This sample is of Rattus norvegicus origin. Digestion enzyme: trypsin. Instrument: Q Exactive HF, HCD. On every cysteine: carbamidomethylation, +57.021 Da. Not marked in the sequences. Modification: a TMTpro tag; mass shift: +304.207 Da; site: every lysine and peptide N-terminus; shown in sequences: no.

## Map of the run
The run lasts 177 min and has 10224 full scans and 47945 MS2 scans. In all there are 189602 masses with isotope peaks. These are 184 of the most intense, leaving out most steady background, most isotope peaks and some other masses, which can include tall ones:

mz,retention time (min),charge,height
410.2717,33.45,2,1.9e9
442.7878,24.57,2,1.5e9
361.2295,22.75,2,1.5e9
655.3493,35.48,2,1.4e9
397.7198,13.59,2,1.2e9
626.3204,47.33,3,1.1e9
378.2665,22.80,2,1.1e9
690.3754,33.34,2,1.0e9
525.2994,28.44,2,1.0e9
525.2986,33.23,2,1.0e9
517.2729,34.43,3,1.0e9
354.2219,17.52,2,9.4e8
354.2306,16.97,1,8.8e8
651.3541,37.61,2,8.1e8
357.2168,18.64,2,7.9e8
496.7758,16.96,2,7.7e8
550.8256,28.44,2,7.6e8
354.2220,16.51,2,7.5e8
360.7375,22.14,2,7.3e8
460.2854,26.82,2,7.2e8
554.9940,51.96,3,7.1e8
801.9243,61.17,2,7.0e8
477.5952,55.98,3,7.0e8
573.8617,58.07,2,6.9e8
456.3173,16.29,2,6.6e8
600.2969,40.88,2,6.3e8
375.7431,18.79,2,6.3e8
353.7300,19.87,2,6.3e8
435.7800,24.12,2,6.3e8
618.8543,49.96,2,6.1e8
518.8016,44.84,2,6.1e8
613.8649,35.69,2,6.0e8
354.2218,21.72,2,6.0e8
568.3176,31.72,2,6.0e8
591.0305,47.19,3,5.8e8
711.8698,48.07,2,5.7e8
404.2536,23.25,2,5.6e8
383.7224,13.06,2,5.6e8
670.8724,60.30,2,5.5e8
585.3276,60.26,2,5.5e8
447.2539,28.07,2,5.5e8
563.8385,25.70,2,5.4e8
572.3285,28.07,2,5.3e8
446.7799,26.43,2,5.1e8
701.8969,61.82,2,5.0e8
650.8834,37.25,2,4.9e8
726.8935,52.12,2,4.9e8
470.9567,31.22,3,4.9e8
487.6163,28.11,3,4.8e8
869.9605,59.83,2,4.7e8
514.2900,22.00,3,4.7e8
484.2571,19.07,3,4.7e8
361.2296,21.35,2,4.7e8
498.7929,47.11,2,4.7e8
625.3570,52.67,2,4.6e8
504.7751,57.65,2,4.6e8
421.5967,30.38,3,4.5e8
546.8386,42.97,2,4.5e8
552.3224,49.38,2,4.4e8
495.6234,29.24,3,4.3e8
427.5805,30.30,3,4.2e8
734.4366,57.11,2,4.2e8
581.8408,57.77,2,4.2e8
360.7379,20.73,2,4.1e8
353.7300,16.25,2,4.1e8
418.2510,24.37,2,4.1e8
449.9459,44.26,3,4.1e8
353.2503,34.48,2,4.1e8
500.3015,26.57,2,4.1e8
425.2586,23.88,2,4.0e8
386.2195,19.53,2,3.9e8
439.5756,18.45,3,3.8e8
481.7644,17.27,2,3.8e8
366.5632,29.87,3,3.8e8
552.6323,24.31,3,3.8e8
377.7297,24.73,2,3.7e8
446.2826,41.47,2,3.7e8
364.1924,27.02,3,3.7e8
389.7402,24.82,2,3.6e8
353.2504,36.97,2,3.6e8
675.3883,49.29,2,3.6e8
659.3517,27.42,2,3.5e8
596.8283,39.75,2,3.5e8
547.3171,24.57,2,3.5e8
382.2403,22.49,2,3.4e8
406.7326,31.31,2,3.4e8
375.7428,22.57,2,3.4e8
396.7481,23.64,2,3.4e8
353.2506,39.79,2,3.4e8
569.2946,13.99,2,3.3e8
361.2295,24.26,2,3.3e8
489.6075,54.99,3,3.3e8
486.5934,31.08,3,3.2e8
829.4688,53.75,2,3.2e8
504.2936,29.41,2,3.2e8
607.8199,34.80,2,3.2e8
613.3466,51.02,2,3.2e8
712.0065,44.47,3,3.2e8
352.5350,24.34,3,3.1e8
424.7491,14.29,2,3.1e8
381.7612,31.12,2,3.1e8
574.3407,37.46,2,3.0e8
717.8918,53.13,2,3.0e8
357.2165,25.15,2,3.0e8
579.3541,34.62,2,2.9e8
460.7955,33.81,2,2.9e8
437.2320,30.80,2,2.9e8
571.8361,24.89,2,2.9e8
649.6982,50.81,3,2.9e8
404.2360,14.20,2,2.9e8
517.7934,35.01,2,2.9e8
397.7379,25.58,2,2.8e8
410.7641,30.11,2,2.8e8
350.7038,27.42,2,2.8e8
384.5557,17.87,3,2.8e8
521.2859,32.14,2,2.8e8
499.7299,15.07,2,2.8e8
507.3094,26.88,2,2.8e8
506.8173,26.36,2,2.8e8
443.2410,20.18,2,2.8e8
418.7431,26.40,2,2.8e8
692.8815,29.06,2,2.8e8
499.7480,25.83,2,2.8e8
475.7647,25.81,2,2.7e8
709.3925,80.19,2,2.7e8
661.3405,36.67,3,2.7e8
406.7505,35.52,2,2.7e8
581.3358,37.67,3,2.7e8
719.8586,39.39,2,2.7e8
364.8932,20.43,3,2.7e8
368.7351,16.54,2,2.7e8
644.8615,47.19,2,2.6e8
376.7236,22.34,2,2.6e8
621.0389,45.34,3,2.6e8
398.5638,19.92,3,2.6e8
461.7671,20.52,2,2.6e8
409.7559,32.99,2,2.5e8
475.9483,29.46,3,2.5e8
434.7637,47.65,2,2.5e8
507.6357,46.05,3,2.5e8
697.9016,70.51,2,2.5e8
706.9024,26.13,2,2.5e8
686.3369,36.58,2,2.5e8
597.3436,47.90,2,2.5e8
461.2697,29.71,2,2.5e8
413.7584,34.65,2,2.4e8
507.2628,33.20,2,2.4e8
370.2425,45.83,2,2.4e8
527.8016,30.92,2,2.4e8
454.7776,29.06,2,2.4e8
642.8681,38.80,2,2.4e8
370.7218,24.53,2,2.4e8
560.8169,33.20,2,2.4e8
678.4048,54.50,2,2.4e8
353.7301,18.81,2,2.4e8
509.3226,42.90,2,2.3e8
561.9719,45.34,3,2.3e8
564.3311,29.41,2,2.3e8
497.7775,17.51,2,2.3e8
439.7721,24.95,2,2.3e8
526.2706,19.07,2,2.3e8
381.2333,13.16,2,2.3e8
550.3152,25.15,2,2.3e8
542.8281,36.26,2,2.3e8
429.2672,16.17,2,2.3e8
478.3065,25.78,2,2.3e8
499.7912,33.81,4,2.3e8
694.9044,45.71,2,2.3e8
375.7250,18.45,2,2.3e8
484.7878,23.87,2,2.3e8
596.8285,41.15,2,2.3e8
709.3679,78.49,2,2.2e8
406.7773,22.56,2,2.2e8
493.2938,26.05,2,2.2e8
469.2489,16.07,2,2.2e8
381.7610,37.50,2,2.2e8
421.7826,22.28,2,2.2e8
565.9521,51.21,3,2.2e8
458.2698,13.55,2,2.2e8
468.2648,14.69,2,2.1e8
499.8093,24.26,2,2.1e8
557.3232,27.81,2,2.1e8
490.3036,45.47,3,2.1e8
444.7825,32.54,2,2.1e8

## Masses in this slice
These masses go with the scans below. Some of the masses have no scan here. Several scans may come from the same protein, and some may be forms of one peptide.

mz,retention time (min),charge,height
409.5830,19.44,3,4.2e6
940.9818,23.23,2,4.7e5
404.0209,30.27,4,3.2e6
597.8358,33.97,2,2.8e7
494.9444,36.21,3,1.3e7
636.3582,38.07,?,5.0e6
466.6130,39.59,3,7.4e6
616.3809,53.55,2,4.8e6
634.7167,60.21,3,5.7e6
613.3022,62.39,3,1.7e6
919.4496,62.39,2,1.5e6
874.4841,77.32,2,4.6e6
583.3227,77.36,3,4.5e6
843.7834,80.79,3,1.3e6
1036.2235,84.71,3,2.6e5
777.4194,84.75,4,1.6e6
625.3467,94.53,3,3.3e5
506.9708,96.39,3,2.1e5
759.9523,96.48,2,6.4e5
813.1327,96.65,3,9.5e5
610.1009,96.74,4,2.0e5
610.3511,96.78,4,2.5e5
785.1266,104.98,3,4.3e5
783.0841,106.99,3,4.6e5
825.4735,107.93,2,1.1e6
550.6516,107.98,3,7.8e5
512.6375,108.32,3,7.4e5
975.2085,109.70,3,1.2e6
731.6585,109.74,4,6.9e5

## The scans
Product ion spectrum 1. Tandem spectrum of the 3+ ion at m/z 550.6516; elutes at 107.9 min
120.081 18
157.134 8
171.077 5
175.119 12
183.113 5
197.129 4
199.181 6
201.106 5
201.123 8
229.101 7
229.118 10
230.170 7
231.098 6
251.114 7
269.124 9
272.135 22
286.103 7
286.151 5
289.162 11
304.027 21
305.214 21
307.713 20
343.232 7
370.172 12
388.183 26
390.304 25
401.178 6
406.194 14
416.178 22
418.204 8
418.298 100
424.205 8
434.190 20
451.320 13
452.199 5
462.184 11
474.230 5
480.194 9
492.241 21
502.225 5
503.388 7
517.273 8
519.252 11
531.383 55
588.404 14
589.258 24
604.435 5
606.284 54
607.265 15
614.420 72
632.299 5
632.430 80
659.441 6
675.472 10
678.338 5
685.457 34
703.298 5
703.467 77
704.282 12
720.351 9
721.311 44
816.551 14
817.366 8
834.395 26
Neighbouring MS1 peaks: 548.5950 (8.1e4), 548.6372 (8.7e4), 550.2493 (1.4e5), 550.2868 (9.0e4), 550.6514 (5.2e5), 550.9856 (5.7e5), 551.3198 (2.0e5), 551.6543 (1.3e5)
Interpreted peaks: 289.162 (y2+ +RN), 418.204 (y3+ +E), 519.252 (y4+ +T), 606.284 (y5+ +S), 721.311 (y6+ +D), 834.395 (y7+ +L), 418.298 (b1+ +L), 531.383 (b2+ +L), 632.430 (b3+ +T), 703.467 (b4+ +A), 816.551 (b5+ +I), 272.135 (y2-NH3+), 401.178 (y3-NH3+), 502.225 (y4-NH3+), 589.258 (y5-NH3+), 703.298 (y6-H2O+), 704.282 (y6-NH3+), 817.366 (y7-NH3+), 614.420 (b3-H2O+), 685.457 (b4-H2O+), 390.304 (a1+), 503.388 (a2+), 604.435 (a3+), 675.472 (a4+), 201.123 (internal LD-CO), 229.118 (internal LD), 231.098 (internal TE), 286.151 (internal ER), 474.230 (internal STER), 305.214 (whole tag)
Best hit: LLTAILDSTERN
Conf.: firm

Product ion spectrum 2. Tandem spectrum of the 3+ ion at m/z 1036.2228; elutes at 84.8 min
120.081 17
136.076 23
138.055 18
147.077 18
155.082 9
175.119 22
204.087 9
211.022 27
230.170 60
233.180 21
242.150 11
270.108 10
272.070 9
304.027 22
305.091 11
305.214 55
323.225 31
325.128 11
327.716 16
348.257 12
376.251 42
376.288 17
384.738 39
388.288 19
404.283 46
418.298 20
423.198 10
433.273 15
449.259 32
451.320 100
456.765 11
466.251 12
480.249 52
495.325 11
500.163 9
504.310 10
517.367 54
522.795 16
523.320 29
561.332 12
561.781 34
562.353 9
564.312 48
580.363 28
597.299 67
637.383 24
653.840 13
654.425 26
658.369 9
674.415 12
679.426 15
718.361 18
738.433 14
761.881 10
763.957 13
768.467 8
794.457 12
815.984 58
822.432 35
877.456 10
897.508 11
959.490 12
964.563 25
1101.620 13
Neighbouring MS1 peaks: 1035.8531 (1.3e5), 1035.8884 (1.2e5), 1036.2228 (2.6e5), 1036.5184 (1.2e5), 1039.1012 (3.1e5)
Interpreted peaks: 451.320 (y1+ +K), 580.363 (y2+ +E), 679.426 (y3+ +V), 794.457 (y4+ +D), 964.563 (y6+ +GL), 1101.620 (y7+ +H), 376.251 (b1+ +A), 523.320 (b2+ +F), 822.432 (b5+ +PSD), 959.490 (b6+ +H), 480.249 (b6++), 561.781 (b7++ +Y), 597.299 (b8++ +A), 653.840 (b9++ +I), 718.361 (b10++ +E), 761.881 (b11++ +S), 562.353 (y2-H2O+), 348.257 (a1+), 495.325 (a2+), 423.198 (internal HGLD), 120.081 (immonium F), 136.076 (immonium Y), 305.214 (whole tag)
Best hit: AFPSDHYAIESQIQLHGLDVEK at M+1
Conf.: firm

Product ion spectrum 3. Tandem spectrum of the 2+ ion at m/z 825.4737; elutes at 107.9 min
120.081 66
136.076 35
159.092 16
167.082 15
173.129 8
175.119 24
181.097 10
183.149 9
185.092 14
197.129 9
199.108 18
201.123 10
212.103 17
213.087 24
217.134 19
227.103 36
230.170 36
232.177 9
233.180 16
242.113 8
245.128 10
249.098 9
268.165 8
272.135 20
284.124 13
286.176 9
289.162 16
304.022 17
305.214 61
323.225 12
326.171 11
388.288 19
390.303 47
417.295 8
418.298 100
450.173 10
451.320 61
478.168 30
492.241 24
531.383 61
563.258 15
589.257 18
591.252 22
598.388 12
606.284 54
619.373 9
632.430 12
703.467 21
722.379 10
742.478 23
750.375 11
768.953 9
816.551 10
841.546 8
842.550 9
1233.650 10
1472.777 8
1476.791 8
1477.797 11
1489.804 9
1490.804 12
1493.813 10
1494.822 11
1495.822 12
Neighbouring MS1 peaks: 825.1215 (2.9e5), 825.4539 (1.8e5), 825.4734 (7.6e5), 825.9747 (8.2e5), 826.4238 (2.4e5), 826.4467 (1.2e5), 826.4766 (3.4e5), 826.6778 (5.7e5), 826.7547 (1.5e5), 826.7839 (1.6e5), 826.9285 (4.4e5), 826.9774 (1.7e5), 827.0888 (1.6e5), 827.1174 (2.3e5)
Same neutral mass as scan 1, in a different charge state and at about the same time. The peaks in common include scan 1's b1+, b2+, b3+, b4+, b5+, y2+ and y5+.
Interpreted peaks: 289.162 (y2+ +RN), 606.284 (y5+ +STE), 418.298 (b1+ +L), 531.383 (b2+ +L), 632.430 (b3+ +T), 703.467 (b4+ +A), 816.551 (b5+ +I), 272.135 (y2-NH3+), 589.257 (y5-NH3+), 390.303 (a1+), 268.165 (internal LTA-H2O), 286.176 (internal LTA), 305.214 (whole tag)
Best hit: LLTAILDSTERN
Conf.: firm

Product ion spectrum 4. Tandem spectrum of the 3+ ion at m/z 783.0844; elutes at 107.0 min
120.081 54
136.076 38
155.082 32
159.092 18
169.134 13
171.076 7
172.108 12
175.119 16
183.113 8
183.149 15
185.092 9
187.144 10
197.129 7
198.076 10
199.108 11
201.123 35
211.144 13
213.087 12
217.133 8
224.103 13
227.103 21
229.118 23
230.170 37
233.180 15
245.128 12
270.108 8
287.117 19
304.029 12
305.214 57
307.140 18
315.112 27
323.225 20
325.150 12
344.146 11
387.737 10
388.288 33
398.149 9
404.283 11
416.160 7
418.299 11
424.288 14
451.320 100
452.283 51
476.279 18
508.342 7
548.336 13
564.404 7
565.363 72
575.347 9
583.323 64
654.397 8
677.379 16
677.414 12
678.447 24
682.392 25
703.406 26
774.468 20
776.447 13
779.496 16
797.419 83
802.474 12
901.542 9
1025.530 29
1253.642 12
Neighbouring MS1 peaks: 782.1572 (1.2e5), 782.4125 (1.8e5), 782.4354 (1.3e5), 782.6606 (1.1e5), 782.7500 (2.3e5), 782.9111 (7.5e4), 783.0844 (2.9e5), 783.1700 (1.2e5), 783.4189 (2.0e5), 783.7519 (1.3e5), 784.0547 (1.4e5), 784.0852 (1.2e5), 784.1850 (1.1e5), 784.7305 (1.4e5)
Interpreted peaks: 451.320 (y1+ +K), 565.363 (y2+ +N), 678.447 (y3+ +L), 779.496 (y4+ +T), 452.283 (b1+ +F), 583.323 (b2+ +M), 682.392 (b3+ +V), 797.419 (b4+ +D), 1025.530 (b6+ +ID), 1253.642 (b8+ +LD), 548.336 (y2-NH3+), 424.288 (a1+), 654.397 (a3+), 155.082 (internal PG), 185.092 (internal DP-CO), 201.123 (internal DI-CO), 213.087 (internal DP), 229.118 (internal DI), 270.108 (internal DPG), 315.112 (internal PGC), 344.146 (internal DID), 416.160 (internal PGCT), 120.081 (immonium F), 305.214 (whole tag)
Best hit: FMVDIDLDPGCTLNK at M+1
Conf.: firm

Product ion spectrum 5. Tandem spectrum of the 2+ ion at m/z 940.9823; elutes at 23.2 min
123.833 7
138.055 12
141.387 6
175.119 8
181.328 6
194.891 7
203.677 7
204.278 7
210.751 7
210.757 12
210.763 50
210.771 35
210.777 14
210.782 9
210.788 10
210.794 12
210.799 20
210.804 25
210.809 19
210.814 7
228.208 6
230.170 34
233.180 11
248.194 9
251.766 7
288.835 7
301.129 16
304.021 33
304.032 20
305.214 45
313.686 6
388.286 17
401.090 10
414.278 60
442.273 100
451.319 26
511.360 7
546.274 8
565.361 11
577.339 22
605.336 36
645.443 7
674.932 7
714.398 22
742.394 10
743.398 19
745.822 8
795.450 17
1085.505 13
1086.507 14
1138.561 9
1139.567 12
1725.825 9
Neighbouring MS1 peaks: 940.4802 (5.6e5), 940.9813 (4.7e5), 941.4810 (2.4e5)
Interpreted peaks: 451.319 (y1+ +K), 565.361 (y2+ +N), 795.450 (y4+ +TE), 1138.561 (y8+), 442.273 (b1+ +H), 605.336 (b2+ +Y), 742.394 (b3+ +H), 1085.505 (b7+), 414.278 (a1+), 577.339 (a2+), 714.398 (a3+), 305.214 (whole tag), 743.398 (b3+ iso1), 1086.507 (b7+ iso1), 1139.567 (y8+ iso1)
Best hit: HYHGGNDTENK at M+1
Conf.: firm

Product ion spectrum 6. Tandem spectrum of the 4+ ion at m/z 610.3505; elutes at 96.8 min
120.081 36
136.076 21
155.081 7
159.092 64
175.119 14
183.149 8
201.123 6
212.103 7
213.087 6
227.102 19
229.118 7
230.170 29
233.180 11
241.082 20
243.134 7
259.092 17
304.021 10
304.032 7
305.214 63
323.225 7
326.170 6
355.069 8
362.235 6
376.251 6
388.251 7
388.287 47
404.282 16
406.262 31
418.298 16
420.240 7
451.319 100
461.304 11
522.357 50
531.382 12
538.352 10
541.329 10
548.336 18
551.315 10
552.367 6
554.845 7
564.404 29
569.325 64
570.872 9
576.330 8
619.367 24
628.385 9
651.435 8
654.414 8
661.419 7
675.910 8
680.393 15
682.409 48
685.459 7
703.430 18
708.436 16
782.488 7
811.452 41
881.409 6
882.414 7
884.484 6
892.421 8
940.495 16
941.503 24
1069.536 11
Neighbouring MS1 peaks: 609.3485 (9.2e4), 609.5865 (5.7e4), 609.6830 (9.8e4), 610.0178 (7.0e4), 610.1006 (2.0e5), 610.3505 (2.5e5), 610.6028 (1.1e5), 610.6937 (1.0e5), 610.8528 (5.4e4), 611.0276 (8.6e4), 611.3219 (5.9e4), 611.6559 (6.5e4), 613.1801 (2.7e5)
Interpreted peaks: 451.319 (y1+ +K), 522.357 (y2+ +A), 708.436 (y3+ +W), 570.872 (y4++ +K), 628.385 (y5++ +D), 406.262 (b1+ +T), 569.325 (b2+ +Y), 682.409 (b3+ +L), 811.452 (b4+ +E), 940.495 (b5+ +E), 1069.536 (b6+ +E), 551.315 (b2-H2O+), 541.329 (a2+), 654.414 (a3+), 201.123 (internal LD-CO), 229.118 (internal LD), 241.082 (internal EE-H2O), 243.134 (internal LE), 259.092 (internal EE), 548.336 (internal DK), 661.419 (internal LDK), 136.076 (immonium Y), 159.092 (immonium W), 305.214 (whole tag), 941.503 (b5+ iso1)
Best hit: TYLEEELDKWAK at M+1
Conf.: firm

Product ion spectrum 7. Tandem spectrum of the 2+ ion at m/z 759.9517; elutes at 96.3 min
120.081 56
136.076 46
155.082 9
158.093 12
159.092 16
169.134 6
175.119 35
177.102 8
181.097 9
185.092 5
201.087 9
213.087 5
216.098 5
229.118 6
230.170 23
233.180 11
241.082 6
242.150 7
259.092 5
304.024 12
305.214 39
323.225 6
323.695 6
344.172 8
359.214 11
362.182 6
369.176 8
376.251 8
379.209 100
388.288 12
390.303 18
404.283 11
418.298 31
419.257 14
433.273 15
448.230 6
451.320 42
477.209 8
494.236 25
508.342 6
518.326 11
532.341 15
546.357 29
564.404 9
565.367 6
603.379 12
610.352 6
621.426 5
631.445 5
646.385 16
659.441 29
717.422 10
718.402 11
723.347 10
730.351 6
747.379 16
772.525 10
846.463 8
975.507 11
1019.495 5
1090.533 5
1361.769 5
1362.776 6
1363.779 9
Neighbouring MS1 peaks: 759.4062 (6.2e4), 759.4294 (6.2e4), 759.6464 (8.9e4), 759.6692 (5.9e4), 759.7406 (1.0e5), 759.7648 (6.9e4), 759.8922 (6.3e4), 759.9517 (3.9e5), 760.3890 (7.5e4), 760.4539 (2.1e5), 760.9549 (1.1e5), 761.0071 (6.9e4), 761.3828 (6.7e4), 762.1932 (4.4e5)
Interpreted peaks: 175.119 (y1+ +R), 379.209 (y3+ +GF), 494.236 (y4+ +N(+0.98)), 747.379 (y7+ +PGV), 418.298 (b1+ +L), 546.357 (b2+ +Q), 659.441 (b3+ +L), 772.525 (b4+ +I), 158.093 (y1-NH3+), 362.182 (y3-NH3+), 477.209 (y4-NH3+), 730.351 (y7-NH3+), 390.303 (a1+), 631.445 (a3+), 155.082 (internal PG), 242.150 (internal QL), 369.176 (internal PGVN(+0.98)), 120.081 (immonium F), 305.214 (whole tag)
Best hit: LQLIPGVN(+0.98)GFR
Conf.: firm

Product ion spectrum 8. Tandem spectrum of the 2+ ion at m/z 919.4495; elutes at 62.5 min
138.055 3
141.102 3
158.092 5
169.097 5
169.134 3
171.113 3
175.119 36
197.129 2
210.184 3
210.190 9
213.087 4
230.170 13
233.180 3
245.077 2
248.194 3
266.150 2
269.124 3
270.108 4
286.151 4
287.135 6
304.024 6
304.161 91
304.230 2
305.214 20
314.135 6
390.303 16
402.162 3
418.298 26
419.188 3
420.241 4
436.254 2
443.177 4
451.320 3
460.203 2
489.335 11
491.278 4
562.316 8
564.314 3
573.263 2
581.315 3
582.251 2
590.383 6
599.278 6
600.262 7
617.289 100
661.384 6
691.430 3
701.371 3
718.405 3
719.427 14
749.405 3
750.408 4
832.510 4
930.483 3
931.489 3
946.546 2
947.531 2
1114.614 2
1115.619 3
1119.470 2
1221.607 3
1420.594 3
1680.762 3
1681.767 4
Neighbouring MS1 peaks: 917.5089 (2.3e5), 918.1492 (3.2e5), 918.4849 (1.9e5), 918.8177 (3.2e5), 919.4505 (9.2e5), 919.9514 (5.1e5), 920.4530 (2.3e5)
Interpreted peaks: 175.119 (y1+ +R), 304.161 (y2+ +E), 419.188 (y3+ +D), 617.289 (y5+ +PT), 1119.470 (y9+), 1420.594 (y12+ +ATE), 418.298 (b1+ +I), 489.335 (b2+ +A), 590.383 (b3+ +T), 719.427 (b4+ +E), 832.510 (b5+ +L), 946.546 (b6+ +N), 1221.607 (b8+ +CD), 158.092 (y1-NH3+), 286.151 (y2-H2O+), 287.135 (y2-NH3+), 402.162 (y3-NH3+), 599.278 (y5-H2O+), 600.262 (y5-NH3+), 390.303 (a1+), 691.430 (a4+), 213.087 (internal DP), 245.077 (internal DE), 314.135 (internal DPT), 443.177 (internal PTDE), 305.214 (whole tag)
Best hit: IATELNCDPTDER
Conf.: firm

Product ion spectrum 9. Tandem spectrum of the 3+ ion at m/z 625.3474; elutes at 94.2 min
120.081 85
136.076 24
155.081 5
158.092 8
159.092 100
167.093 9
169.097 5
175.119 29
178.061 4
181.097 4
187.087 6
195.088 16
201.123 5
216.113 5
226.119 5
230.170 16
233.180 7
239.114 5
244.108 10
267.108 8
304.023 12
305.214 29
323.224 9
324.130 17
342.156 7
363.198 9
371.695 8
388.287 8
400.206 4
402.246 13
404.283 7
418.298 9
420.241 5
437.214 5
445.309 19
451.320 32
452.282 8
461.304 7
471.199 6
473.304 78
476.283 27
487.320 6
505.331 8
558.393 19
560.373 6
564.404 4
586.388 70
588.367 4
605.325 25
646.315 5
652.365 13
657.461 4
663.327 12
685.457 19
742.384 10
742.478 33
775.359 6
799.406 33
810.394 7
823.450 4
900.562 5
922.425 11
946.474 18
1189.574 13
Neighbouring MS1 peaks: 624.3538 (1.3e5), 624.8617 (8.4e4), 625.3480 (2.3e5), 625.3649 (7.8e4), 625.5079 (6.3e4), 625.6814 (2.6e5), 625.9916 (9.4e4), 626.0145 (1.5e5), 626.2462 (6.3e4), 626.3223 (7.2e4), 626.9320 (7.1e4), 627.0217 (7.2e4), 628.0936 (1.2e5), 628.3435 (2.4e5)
Interpreted peaks: 175.119 (y1+ +R), 363.198 (y3+ +ST), 476.283 (y4+ +L), 605.325 (y5+ +E), 742.384 (y6+ +H), 371.695 (y6++), 799.406 (y7+ +G), 400.206 (y7++), 946.474 (y8+ +F), 1189.574 (y10+ +GW), 473.304 (b2+ +PA), 586.388 (b3+ +L), 685.457 (b4+ +V), 742.478 (b5+ +G), 158.092 (y1-NH3+), 445.309 (a2+), 558.393 (a3+), 657.461 (a4+), 167.093 (internal GH-CO), 195.088 (internal GH), 201.123 (internal LS), 216.113 (internal GW-CO), 239.114 (internal HE-CO), 244.108 (internal GW), 267.108 (internal HE), 324.130 (internal GHE), 342.156 (internal FGH), 437.214 (internal GHEL), 471.199 (internal FGHE), 120.081 (immonium F), 159.092 (immonium W), 305.214 (whole tag)
Best hit: PALVGWFGHELSTR
Conf.: firm

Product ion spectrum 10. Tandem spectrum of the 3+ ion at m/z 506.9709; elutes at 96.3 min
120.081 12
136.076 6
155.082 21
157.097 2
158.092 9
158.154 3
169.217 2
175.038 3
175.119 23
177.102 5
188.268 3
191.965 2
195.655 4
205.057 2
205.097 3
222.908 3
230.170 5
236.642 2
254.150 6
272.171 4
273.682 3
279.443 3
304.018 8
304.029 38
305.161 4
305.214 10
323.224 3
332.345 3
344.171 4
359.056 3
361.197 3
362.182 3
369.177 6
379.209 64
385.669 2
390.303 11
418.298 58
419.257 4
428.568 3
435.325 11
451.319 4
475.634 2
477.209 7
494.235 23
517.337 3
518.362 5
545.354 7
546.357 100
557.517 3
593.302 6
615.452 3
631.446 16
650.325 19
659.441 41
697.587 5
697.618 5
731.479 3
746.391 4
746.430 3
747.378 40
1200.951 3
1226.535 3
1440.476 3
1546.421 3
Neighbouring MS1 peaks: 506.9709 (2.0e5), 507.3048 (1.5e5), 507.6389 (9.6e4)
The same neutral mass as scan 7, in a different charge state and at about the same time. Recurring here: that scan's b1+, b2+, b3+, y1+, y3+, y4+ and y7+.
Interpreted peaks: 175.119 (y1+ +R), 379.209 (y3+ +GF), 494.235 (y4+ +N(+0.98)), 593.302 (y5+ +V), 650.325 (y6+ +G), 747.378 (y7+ +P), 418.298 (b1+ +L), 546.357 (b2+ +Q), 659.441 (b3+ +L), 158.092 (y1-NH3+), 305.161 (y2-NH3+), 361.197 (y3-H2O+), 362.182 (y3-NH3+), 477.209 (y4-NH3+), 390.303 (a1+), 518.362 (a2+), 631.446 (a3+), 155.082 (internal PG), 157.097 (internal GV), 177.102 (internal GF-CO), 205.097 (internal GF), 254.150 (internal PGV), 369.177 (internal PGVN(+0.98)), 120.081 (immonium F), 305.214 (whole tag)
Best hit: LQLIPGVN(+0.98)GFR
Conf.: firm

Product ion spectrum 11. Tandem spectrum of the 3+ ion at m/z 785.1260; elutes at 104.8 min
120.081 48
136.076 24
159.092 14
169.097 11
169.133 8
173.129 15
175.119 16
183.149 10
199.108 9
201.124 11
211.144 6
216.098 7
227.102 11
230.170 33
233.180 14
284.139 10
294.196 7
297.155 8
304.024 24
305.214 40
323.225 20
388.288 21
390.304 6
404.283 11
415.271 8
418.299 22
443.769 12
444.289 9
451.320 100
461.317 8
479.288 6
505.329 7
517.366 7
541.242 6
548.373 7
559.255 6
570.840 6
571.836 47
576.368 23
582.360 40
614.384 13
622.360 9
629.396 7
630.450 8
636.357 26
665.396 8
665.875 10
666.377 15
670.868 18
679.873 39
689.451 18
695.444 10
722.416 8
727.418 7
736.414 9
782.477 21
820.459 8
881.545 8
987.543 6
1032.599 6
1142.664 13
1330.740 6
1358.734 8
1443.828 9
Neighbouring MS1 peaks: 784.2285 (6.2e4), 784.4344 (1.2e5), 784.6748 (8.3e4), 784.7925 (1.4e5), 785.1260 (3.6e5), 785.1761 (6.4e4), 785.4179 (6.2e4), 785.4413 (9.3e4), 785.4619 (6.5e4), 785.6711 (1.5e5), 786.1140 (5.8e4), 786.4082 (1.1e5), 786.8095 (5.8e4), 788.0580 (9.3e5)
Interpreted peaks: 451.320 (y1+ +K), 582.360 (y2+ +M), 695.444 (y3+ +L), 782.477 (y4+ +S), 881.545 (y5+ +V), 461.317 (b1+ +R), 1142.664 (b7+), 571.836 (b7++), 636.357 (b8++ +E), 1358.734 (b9+ +S), 679.873 (b9++), 736.414 (b10++ +I), 727.418 (b3-NH3+), 670.868 (b9-H2O++), 820.459 (b12-H2O++), 1330.740 (a9+), 159.092 (immonium W), 305.214 (whole tag)
Best hit: RPWIIGDESIVSLMK at M+1
Conf.: firm

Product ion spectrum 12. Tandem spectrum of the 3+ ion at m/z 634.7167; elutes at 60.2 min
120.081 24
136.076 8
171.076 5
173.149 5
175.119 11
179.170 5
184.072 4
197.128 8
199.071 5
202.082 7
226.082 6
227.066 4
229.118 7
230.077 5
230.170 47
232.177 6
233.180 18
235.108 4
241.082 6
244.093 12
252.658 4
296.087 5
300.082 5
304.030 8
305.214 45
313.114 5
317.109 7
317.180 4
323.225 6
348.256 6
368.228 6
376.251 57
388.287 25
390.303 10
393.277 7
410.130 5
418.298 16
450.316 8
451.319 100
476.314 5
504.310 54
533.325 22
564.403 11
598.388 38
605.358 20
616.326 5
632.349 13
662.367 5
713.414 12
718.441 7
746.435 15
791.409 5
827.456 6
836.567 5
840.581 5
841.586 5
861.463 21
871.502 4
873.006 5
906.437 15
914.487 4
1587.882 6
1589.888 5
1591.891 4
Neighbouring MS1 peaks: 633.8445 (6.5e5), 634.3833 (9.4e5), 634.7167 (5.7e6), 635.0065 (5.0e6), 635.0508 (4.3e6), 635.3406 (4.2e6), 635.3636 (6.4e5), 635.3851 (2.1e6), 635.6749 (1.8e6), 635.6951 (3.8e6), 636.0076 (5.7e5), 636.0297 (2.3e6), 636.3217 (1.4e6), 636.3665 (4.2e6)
Interpreted peaks: 451.319 (y1+ +K), 564.403 (y2+ +L), 418.298 (b1+ +L), 533.325 (b2+ +D), 662.367 (b3+ +E), 791.409 (b4+ +E), 906.437 (b5+ +D), 390.303 (a1+), 305.214 (whole tag)
Best hit: LDEEDKLK
Conf.: firm
Probably co-isolated: AQEIDQSNDFK, charge 3, m/z 635.01; its peaks: 504.310 (b2+), 598.388 (y2+), 713.414 (y3+), 746.435 (b4+), 827.456 (y4+), 861.463 (b5+), 914.487 (y5+)

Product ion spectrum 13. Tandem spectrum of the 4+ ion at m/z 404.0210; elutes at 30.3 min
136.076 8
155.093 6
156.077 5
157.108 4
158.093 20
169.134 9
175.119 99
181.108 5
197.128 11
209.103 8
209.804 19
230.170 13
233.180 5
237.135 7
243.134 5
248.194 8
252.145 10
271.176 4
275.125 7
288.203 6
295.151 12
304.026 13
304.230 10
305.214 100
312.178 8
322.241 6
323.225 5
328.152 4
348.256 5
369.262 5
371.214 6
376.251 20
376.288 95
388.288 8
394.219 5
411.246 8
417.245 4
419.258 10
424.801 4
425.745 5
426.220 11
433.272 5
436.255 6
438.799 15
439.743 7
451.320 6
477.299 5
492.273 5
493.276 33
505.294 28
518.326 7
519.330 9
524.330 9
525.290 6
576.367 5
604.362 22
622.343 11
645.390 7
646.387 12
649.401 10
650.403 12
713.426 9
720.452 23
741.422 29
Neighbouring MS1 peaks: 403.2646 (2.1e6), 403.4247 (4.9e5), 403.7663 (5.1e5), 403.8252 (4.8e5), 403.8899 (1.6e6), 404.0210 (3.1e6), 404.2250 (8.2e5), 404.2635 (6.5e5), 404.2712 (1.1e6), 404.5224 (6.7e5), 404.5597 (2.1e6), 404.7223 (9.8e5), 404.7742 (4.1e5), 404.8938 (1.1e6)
Interpreted peaks: 175.119 (y1+ +R), 312.178 (y2+ +H), 411.246 (y3+ +V), 524.330 (y4+ +I), 720.452 (y6+ +PV), 369.262 (b1++ +K), 157.108 (y1-H2O+), 158.093 (y1-NH3+), 295.151 (y2-NH3+), 394.219 (y3-NH3+), 438.799 (b2-NH3++), 305.214 (whole tag)
Best hit: KRPVIVHR
Conf.: firm

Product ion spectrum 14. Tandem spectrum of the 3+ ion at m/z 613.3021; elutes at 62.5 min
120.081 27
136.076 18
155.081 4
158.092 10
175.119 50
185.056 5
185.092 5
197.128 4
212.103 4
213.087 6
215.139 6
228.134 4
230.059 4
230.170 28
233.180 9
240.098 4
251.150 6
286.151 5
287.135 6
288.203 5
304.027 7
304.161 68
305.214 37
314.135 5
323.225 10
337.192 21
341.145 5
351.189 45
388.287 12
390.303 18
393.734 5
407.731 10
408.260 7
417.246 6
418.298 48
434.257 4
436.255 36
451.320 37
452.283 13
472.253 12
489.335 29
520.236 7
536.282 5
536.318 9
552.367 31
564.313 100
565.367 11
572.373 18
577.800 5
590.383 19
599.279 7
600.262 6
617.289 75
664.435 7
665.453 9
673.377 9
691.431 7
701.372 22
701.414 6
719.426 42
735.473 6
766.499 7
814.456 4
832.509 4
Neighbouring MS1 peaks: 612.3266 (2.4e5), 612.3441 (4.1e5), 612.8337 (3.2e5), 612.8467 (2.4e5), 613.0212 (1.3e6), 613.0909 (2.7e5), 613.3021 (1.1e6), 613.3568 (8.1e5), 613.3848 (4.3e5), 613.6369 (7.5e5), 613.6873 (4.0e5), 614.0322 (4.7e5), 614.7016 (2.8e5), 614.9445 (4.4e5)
Same neutral mass as scan 8, at another charge and at about the same time. Shared peaks include that scan's b1+, b2+, b3+, b4+, b5+, y1+, y2+ and y5+.
Interpreted peaks: 175.119 (y1+ +R), 304.161 (y2+ +E), 520.236 (y4+ +TD), 617.289 (y5+ +P), 418.298 (b1+ +I), 489.335 (b2+ +A), 590.383 (b3+ +T), 719.426 (b4+ +E), 832.509 (b5+ +L), 158.092 (y1-NH3+), 286.151 (y2-H2O+), 287.135 (y2-NH3+), 599.279 (y5-H2O+), 600.262 (y5-NH3+), 572.373 (b3-H2O+), 701.414 (b4-H2O+), 390.303 (a1+), 691.431 (a4+), 314.135 (internal DPT), 305.214 (whole tag)
Best hit: IATELNCDPTDER
Conf.: firm
Probably co-isolated: MQHLEQTLTK, charge 3, m/z 613.02; its peaks: 451.320 (y1+), 552.367 (y2+), 564.313 (b2+), 665.453 (y3+), 701.372 (b3+), 766.499 (y4+), 814.456 (b4+)

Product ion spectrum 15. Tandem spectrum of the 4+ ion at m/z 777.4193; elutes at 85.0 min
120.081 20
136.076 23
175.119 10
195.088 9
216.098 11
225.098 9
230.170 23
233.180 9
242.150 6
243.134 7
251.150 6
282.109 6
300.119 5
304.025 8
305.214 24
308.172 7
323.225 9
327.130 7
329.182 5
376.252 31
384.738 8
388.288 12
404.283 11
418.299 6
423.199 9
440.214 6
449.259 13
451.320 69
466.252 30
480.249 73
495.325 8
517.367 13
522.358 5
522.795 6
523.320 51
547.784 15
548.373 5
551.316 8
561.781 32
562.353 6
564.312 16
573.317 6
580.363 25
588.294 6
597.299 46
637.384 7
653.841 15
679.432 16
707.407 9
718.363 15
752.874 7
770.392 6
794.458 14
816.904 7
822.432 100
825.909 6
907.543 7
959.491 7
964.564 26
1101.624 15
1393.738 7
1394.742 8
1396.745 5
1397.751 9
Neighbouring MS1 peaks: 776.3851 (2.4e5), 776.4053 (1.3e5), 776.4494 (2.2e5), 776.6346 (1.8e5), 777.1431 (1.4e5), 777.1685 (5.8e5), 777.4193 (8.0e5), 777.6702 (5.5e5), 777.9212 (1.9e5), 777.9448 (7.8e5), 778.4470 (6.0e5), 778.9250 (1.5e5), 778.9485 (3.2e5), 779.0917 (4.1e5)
Interpreted peaks: 451.320 (y1+ +K), 580.363 (y2+ +E), 679.432 (y3+ +V), 794.458 (y4+ +D), 907.543 (y5+ +L), 964.564 (y6+ +G), 1101.624 (y7+ +H), 551.316 (y7++), 376.252 (b1+ +A), 523.320 (b2+ +F), 707.407 (b4+ +PS), 822.432 (b5+ +D), 959.491 (b6+ +H), 480.249 (b6++), 561.781 (b7++ +Y), 597.299 (b8++ +A), 653.841 (b9++ +I), 718.363 (b10++ +E), 825.909 (b12++ +SQ), 562.353 (y2-H2O+), 588.294 (b8-H2O++), 752.874 (b11-H2O++), 816.904 (b12-H2O++), 495.325 (a2+), 195.088 (internal HG), 216.098 (internal SQ), 242.150 (internal QI), 243.134 (internal IE), 251.150 (internal LH), 282.109 (internal PSD-H2O), 300.119 (internal PSD), 308.172 (internal LHG), 329.182 (internal SQI), 423.199 (internal HGLD), 120.081 (immonium F), 136.076 (immonium Y), 305.214 (whole tag)
Best hit: AFPSDHYAIESQIQLHGLDVEK at M+1
Conf.: firm

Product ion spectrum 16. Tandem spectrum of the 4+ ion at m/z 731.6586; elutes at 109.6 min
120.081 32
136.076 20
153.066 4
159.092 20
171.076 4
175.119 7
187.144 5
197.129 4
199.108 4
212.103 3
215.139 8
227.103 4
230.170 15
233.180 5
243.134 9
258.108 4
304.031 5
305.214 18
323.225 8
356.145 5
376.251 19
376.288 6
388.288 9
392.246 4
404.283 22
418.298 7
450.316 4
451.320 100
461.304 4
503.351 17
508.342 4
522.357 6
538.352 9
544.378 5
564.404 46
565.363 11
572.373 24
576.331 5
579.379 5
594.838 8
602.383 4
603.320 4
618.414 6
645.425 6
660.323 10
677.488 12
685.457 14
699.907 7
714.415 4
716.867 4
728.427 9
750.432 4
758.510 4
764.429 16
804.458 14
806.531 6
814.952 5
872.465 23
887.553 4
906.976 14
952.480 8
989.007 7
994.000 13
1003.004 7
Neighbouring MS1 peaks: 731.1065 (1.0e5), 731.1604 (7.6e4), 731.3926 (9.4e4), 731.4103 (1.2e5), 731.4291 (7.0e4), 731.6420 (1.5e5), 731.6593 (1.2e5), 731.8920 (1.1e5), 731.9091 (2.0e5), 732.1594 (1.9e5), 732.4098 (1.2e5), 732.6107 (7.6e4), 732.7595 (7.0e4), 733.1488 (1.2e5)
Interpreted peaks: 451.320 (y1+ +K), 564.404 (y2+ +L), 677.488 (y3+ +L), 806.531 (y4+ +E), 404.283 (b1+ +V), 503.351 (b2+ +V), 804.458 (b4+ +WD), 594.838 (b7++ +LDR), 699.907 (b9++ +PL), 764.429 (b10++ +E), 814.952 (b11++ +T), 872.465 (b12++ +D), 952.480 (b13++ +C), 1003.004 (b14++ +T), 994.000 (b14-H2O++), 376.288 (a1+), 187.144 (internal TL-CO), 197.129 (internal TL-H2O), 215.139 (internal TL), 243.134 (internal LE), 159.092 (immonium W), 305.214 (whole tag)
Best hit: VVWDLDRPLETDCTLELLK
Conf.: firm

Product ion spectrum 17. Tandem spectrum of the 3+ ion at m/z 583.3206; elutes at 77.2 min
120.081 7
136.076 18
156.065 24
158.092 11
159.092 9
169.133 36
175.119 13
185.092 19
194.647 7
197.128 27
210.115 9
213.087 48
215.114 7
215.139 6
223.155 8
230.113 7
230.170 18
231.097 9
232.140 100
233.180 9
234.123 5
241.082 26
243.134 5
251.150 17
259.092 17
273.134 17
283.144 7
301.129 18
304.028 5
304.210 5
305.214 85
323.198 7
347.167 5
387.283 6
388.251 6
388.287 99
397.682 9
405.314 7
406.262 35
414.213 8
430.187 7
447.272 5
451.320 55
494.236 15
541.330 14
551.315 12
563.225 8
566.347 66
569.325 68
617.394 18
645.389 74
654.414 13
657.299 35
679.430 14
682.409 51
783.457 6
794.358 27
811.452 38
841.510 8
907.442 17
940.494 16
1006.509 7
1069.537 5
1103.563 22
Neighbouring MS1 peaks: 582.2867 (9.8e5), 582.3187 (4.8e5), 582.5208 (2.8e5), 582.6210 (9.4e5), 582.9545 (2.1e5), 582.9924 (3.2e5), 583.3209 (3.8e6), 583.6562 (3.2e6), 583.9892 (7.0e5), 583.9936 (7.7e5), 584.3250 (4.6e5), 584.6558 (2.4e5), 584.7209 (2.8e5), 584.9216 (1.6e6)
Interpreted peaks: 451.320 (y1+ +K), 566.347 (y2+ +D), 679.430 (y3+ +L), 406.262 (b1+ +T), 569.325 (b2+ +Y), 682.409 (b3+ +L), 811.452 (b4+ +E), 940.494 (b5+ +E), 1069.537 (b6+ +E), 551.315 (b2-H2O+), 541.330 (a2+), 654.414 (a3+), 783.457 (a4+), 136.076 (immonium Y), 305.214 (whole tag)
Best hit: TYLEEELDK
Conf.: good

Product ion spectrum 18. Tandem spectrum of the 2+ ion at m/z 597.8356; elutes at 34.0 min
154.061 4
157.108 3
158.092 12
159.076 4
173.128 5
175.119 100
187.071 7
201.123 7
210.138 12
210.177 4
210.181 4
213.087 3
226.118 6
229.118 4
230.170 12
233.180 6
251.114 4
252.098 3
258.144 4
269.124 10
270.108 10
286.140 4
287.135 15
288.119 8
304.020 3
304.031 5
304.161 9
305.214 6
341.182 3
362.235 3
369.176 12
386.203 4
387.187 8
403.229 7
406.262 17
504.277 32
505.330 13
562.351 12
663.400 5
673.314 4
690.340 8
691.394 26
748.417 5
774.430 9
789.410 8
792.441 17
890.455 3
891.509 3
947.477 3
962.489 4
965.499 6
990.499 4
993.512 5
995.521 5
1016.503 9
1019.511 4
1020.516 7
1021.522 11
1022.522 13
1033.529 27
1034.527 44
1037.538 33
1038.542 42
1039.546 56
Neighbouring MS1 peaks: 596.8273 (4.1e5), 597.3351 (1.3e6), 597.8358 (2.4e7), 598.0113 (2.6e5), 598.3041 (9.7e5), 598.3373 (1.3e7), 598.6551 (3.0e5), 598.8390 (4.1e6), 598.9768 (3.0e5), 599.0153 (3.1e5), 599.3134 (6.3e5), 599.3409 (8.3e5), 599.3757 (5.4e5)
Interpreted peaks: 175.119 (y1+ +R), 304.161 (y2+ +E), 403.229 (y3+ +V), 504.277 (y4+ +T), 690.340 (y6+ +GE), 789.410 (y7+ +V), 406.262 (b1+ +T), 505.330 (b2+ +V), 562.351 (b3+ +G), 691.394 (b4+ +E), 792.441 (b5+ +T), 891.509 (b6+ +V), 157.108 (y1-H2O+), 158.092 (y1-NH3+), 287.135 (y2-NH3+), 386.203 (y3-NH3+), 673.314 (y6-NH3+), 774.430 (b5-H2O+), 663.400 (a4+), 270.108 (internal GET-H2O), 286.140 (internal VGE), 288.119 (internal GET), 387.187 (internal VGET), 305.214 (whole tag)
Best hit: TVGETVER
Conf.: firm

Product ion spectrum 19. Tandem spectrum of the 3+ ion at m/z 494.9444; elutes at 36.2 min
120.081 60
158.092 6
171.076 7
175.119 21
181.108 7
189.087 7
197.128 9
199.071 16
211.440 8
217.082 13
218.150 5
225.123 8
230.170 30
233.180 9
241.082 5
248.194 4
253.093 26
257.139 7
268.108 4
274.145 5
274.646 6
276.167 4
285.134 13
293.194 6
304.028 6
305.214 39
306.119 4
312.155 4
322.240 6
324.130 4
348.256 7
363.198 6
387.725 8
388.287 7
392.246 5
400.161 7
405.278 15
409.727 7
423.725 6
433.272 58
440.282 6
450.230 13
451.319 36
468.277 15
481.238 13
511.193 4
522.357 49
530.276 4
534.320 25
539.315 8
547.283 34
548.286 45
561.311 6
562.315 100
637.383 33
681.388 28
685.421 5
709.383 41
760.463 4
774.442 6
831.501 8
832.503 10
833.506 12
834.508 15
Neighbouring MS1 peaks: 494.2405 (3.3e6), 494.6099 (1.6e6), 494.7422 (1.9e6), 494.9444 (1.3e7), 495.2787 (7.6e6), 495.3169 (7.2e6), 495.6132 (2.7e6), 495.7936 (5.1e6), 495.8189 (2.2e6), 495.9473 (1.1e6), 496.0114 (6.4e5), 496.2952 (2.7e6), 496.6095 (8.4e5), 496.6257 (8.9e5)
Interpreted peaks: 451.319 (y1+ +K), 522.357 (y2+ +A), 637.383 (y3+ +D), 774.442 (y4+ +H), 387.725 (y4++), 433.272 (b1+ +Q), 562.315 (b2+ +E), 709.383 (b3+ +F), 423.725 (b4++ +H), 481.238 (b5++ +D), 405.278 (a1+), 534.320 (a2+), 681.388 (a3+), 253.093 (internal HD), 257.139 (internal FH-CO), 285.134 (internal FH), 324.130 (internal HDA), 400.161 (internal FHD), 120.081 (immonium F), 305.214 (whole tag)
Best hit: QEFHDAK
Conf.: firm

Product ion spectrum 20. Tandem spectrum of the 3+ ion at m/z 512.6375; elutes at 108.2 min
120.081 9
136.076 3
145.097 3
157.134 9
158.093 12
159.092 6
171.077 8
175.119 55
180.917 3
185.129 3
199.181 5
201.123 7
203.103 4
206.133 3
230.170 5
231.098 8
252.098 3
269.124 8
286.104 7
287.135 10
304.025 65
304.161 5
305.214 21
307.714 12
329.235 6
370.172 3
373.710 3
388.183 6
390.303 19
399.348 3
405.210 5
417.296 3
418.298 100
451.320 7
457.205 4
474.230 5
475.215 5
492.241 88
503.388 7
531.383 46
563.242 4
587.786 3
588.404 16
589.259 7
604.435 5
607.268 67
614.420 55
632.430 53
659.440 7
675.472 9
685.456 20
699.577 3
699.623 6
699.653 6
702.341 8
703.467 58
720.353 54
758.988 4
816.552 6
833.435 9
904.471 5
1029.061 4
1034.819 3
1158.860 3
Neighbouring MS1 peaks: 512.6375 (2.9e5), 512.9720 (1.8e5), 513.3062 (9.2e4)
Against scan 3, the neutral mass is about 114.04 Da lighter. The peaks in common include that scan's b1+, b2+, b3+, b4+ and b5+. Moved by the same mass: scan 3's y2+ to 175.119 (y1+ here), y5+ to 492.241 (y4+ here).
Interpreted peaks: 175.119 (y1+ +R), 304.161 (y2+ +E), 405.210 (y3+ +T), 492.241 (y4+ +S), 607.268 (y5+ +D), 720.353 (y6+ +L), 833.435 (y7+ +I), 904.471 (y8+ +A), 418.298 (b1+ +L), 531.383 (b2+ +L), 632.430 (b3+ +T), 703.467 (b4+ +A), 816.552 (b5+ +I), 158.093 (y1-NH3+), 287.135 (y2-NH3+), 388.183 (y3-NH3+), 474.230 (y4-H2O+), 475.215 (y4-NH3+), 589.259 (y5-H2O+), 702.341 (y6-H2O+), 614.420 (b3-H2O+), 685.456 (b4-H2O+), 390.303 (a1+), 503.388 (a2+), 604.435 (a3+), 675.472 (a4+), 157.134 (internal AI-CO), 185.129 (internal AI), 203.103 (internal TE-CO), 231.098 (internal TE), 305.214 (whole tag)
Best hit: LLTAILDSTER
Conf.: firm

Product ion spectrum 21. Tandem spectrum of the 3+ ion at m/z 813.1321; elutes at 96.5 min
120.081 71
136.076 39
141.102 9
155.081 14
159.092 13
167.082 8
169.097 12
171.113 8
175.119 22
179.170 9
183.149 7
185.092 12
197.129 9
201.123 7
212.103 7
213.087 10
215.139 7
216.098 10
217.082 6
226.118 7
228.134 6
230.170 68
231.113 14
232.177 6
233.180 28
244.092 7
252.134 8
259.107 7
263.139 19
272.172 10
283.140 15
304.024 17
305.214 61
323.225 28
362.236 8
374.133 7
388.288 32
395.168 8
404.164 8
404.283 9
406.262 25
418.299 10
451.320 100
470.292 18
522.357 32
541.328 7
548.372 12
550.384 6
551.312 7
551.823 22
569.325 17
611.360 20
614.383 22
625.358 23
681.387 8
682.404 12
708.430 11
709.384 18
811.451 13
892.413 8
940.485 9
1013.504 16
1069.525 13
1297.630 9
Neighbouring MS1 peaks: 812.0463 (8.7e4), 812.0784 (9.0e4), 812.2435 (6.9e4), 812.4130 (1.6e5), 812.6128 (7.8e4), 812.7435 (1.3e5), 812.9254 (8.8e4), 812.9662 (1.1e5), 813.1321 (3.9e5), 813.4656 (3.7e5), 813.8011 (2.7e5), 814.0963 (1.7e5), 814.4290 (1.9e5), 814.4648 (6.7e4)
Relative to scan 17, this peptide measures about 689.43 Da heavier. Recurring here: scan 17's b1+, b2+, b3+, b4+, b5+, b6+ and y1+.
Interpreted peaks: 451.320 (y1+ +K), 522.357 (y2+ +A), 708.430 (y3+ +W), 406.262 (b1+ +T), 569.325 (b2+ +Y), 682.404 (b3+ +L), 811.451 (b4+ +E), 940.485 (b5+ +E), 1069.525 (b6+ +E), 1297.630 (b8+ +LD), 551.312 (b2-H2O+), 541.328 (a2+), 136.076 (immonium Y), 159.092 (immonium W), 305.214 (whole tag)
Best hit: TYLEEELDKWAK
Conf.: firm

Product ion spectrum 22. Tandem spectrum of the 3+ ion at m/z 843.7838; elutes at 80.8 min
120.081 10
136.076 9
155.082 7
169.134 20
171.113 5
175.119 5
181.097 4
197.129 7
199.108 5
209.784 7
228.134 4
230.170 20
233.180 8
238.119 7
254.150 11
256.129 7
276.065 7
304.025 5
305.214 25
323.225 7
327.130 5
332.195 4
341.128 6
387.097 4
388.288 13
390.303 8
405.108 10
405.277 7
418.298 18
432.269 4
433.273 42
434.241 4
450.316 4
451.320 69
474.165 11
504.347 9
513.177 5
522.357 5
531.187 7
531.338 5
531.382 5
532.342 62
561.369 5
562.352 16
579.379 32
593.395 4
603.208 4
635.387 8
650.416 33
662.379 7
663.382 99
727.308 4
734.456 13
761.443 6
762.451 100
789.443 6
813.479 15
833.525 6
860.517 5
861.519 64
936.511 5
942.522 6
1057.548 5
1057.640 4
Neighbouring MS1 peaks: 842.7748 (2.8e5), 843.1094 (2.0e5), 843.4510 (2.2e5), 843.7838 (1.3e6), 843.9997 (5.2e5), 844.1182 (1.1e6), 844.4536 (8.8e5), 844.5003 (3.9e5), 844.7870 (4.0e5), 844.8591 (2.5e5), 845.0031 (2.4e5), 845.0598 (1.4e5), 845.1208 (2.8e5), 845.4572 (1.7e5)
Interpreted peaks: 451.320 (y1+ +K), 579.379 (y2+ +Q), 650.416 (y3+ +A), 813.479 (y4+ +Y), 942.522 (y5+ +E), 1057.548 (y6+ +D), 433.273 (b1+ +Q), 532.342 (b2+ +V), 663.382 (b3+ +M), 762.451 (b4+ +V), 861.519 (b5+ +V), 1057.640 (b7+ +PV), 561.369 (y2-H2O+), 562.352 (y2-NH3+), 405.277 (a1+), 504.347 (a2+), 635.387 (a3+), 734.456 (a4+), 833.525 (a5+), 155.082 (internal GP), 169.134 (internal VP-CO), 171.113 (internal PT-CO), 181.097 (internal PT-H2O), 197.129 (internal VP), 199.108 (internal PT), 238.119 (internal GPT-H2O), 254.150 (internal PVG), 256.129 (internal GPT), 276.065 (internal CD), 387.097 (internal CDE-H2O), 405.108 (internal CDE), 474.165 (internal PTCD), 603.208 (internal PTCDE), 136.076 (immonium Y), 305.214 (whole tag)
Best hit: QVMVVPVGPTCDEYAQK
Conf.: firm

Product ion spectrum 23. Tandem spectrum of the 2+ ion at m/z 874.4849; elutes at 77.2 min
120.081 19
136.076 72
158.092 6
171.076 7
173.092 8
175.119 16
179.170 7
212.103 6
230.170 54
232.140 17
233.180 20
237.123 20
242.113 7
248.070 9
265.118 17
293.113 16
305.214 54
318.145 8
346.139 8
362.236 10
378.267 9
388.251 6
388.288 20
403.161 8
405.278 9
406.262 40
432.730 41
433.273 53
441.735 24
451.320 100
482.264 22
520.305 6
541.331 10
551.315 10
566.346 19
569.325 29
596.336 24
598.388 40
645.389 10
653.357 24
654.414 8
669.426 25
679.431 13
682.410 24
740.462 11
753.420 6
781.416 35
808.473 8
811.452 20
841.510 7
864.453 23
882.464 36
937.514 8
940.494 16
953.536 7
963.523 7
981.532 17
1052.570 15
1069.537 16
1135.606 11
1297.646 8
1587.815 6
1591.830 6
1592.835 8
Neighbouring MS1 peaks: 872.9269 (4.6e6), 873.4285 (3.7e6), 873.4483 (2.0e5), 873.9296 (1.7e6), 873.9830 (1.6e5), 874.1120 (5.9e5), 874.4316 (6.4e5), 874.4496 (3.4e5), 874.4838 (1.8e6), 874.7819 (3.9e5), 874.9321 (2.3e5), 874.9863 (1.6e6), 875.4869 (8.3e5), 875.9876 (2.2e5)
The same neutral mass as scan 17, at another charge and at about the same time. The peaks in common include that scan's b2+, b3+, b4+, b5+, b6+, y1+, y2+ and y3+.
Interpreted peaks: 451.320 (y1+ +K), 566.346 (y2+ +D), 679.431 (y3+ +L), 808.473 (y4+ +E), 937.514 (y5+ +E), 406.262 (b1+ +T), 569.325 (b2+ +Y), 682.410 (b3+ +L), 811.452 (b4+ +E), 940.494 (b5+ +E), 1069.537 (b6+ +E), 1297.646 (b8+ +LD), 551.315 (b2-H2O+), 378.267 (a1+), 541.331 (a2+), 654.414 (a3+), 136.076 (immonium Y), 305.214 (whole tag)
Best hit: TYLEEELDK
Conf.: firm

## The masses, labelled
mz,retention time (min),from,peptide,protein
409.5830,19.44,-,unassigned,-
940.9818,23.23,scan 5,HYHGGNDTENK at M+1,Kynu
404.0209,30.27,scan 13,KRPVIVHR,Tars1
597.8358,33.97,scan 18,TVGETVER,Tars1
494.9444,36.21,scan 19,QEFHDAK,Tars1
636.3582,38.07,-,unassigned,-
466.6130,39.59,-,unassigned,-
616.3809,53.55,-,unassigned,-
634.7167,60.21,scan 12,LDEEDKLK,Kynu
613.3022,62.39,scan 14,IATELNCDPTDER,Kynu
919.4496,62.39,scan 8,IATELNCDPTDER,Kynu
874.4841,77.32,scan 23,TYLEEELDK,Kynu
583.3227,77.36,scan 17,TYLEEELDK,Kynu
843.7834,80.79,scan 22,QVMVVPVGPTCDEYAQK,Tars1
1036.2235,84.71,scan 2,AFPSDHYAIESQIQLHGLDVEK at M+1,Kynu
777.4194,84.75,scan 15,AFPSDHYAIESQIQLHGLDVEK at M+1,Kynu
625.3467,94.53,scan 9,PALVGWFGHELSTR,Kynu
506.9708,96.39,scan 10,LQLIPGVN(+0.98)GFR,Kynu
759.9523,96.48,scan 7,LQLIPGVN(+0.98)GFR,Kynu
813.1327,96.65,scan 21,TYLEEELDKWAK,Kynu
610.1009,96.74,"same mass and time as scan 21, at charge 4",TYLEEELDKWAK,Kynu
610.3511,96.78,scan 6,TYLEEELDKWAK at M+1,Kynu
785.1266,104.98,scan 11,RPWIIGDESIVSLMK at M+1,Kynu
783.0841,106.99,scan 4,FMVDIDLDPGCTLNK at M+1,Tars1
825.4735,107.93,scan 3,LLTAILDSTERN,Kynu
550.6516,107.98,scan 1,LLTAILDSTERN,Kynu
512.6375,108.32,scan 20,LLTAILDSTER,Kynu
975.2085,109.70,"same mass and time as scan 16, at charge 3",VVWDLDRPLETDCTLELLK,Tars1
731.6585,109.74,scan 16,VVWDLDRPLETDCTLELLK,Tars1

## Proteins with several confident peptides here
- Scans 1, 2, 3, 5, 6, 7, 8, 9, 10, 11, 12, 14, 15, 17, 20, 21 and 23: 11 peptides of Kynureninase (Kynu, P70712). These scans cover residues 16-28, 33-40, 85-96, 107-121, 164-185, 300-313, 320-330, 374-384 and 453-464 of its 464 residues.
- Scans 4, 13, 16, 18, 19 and 22: 6 peptides of Threonine--tRNA ligase 1, cytoplasmic (Tars1, Q5XHY5). These scans cover residues 97-115, 556-563, 592-608, 611-632 and 672-679 of its 695 residues.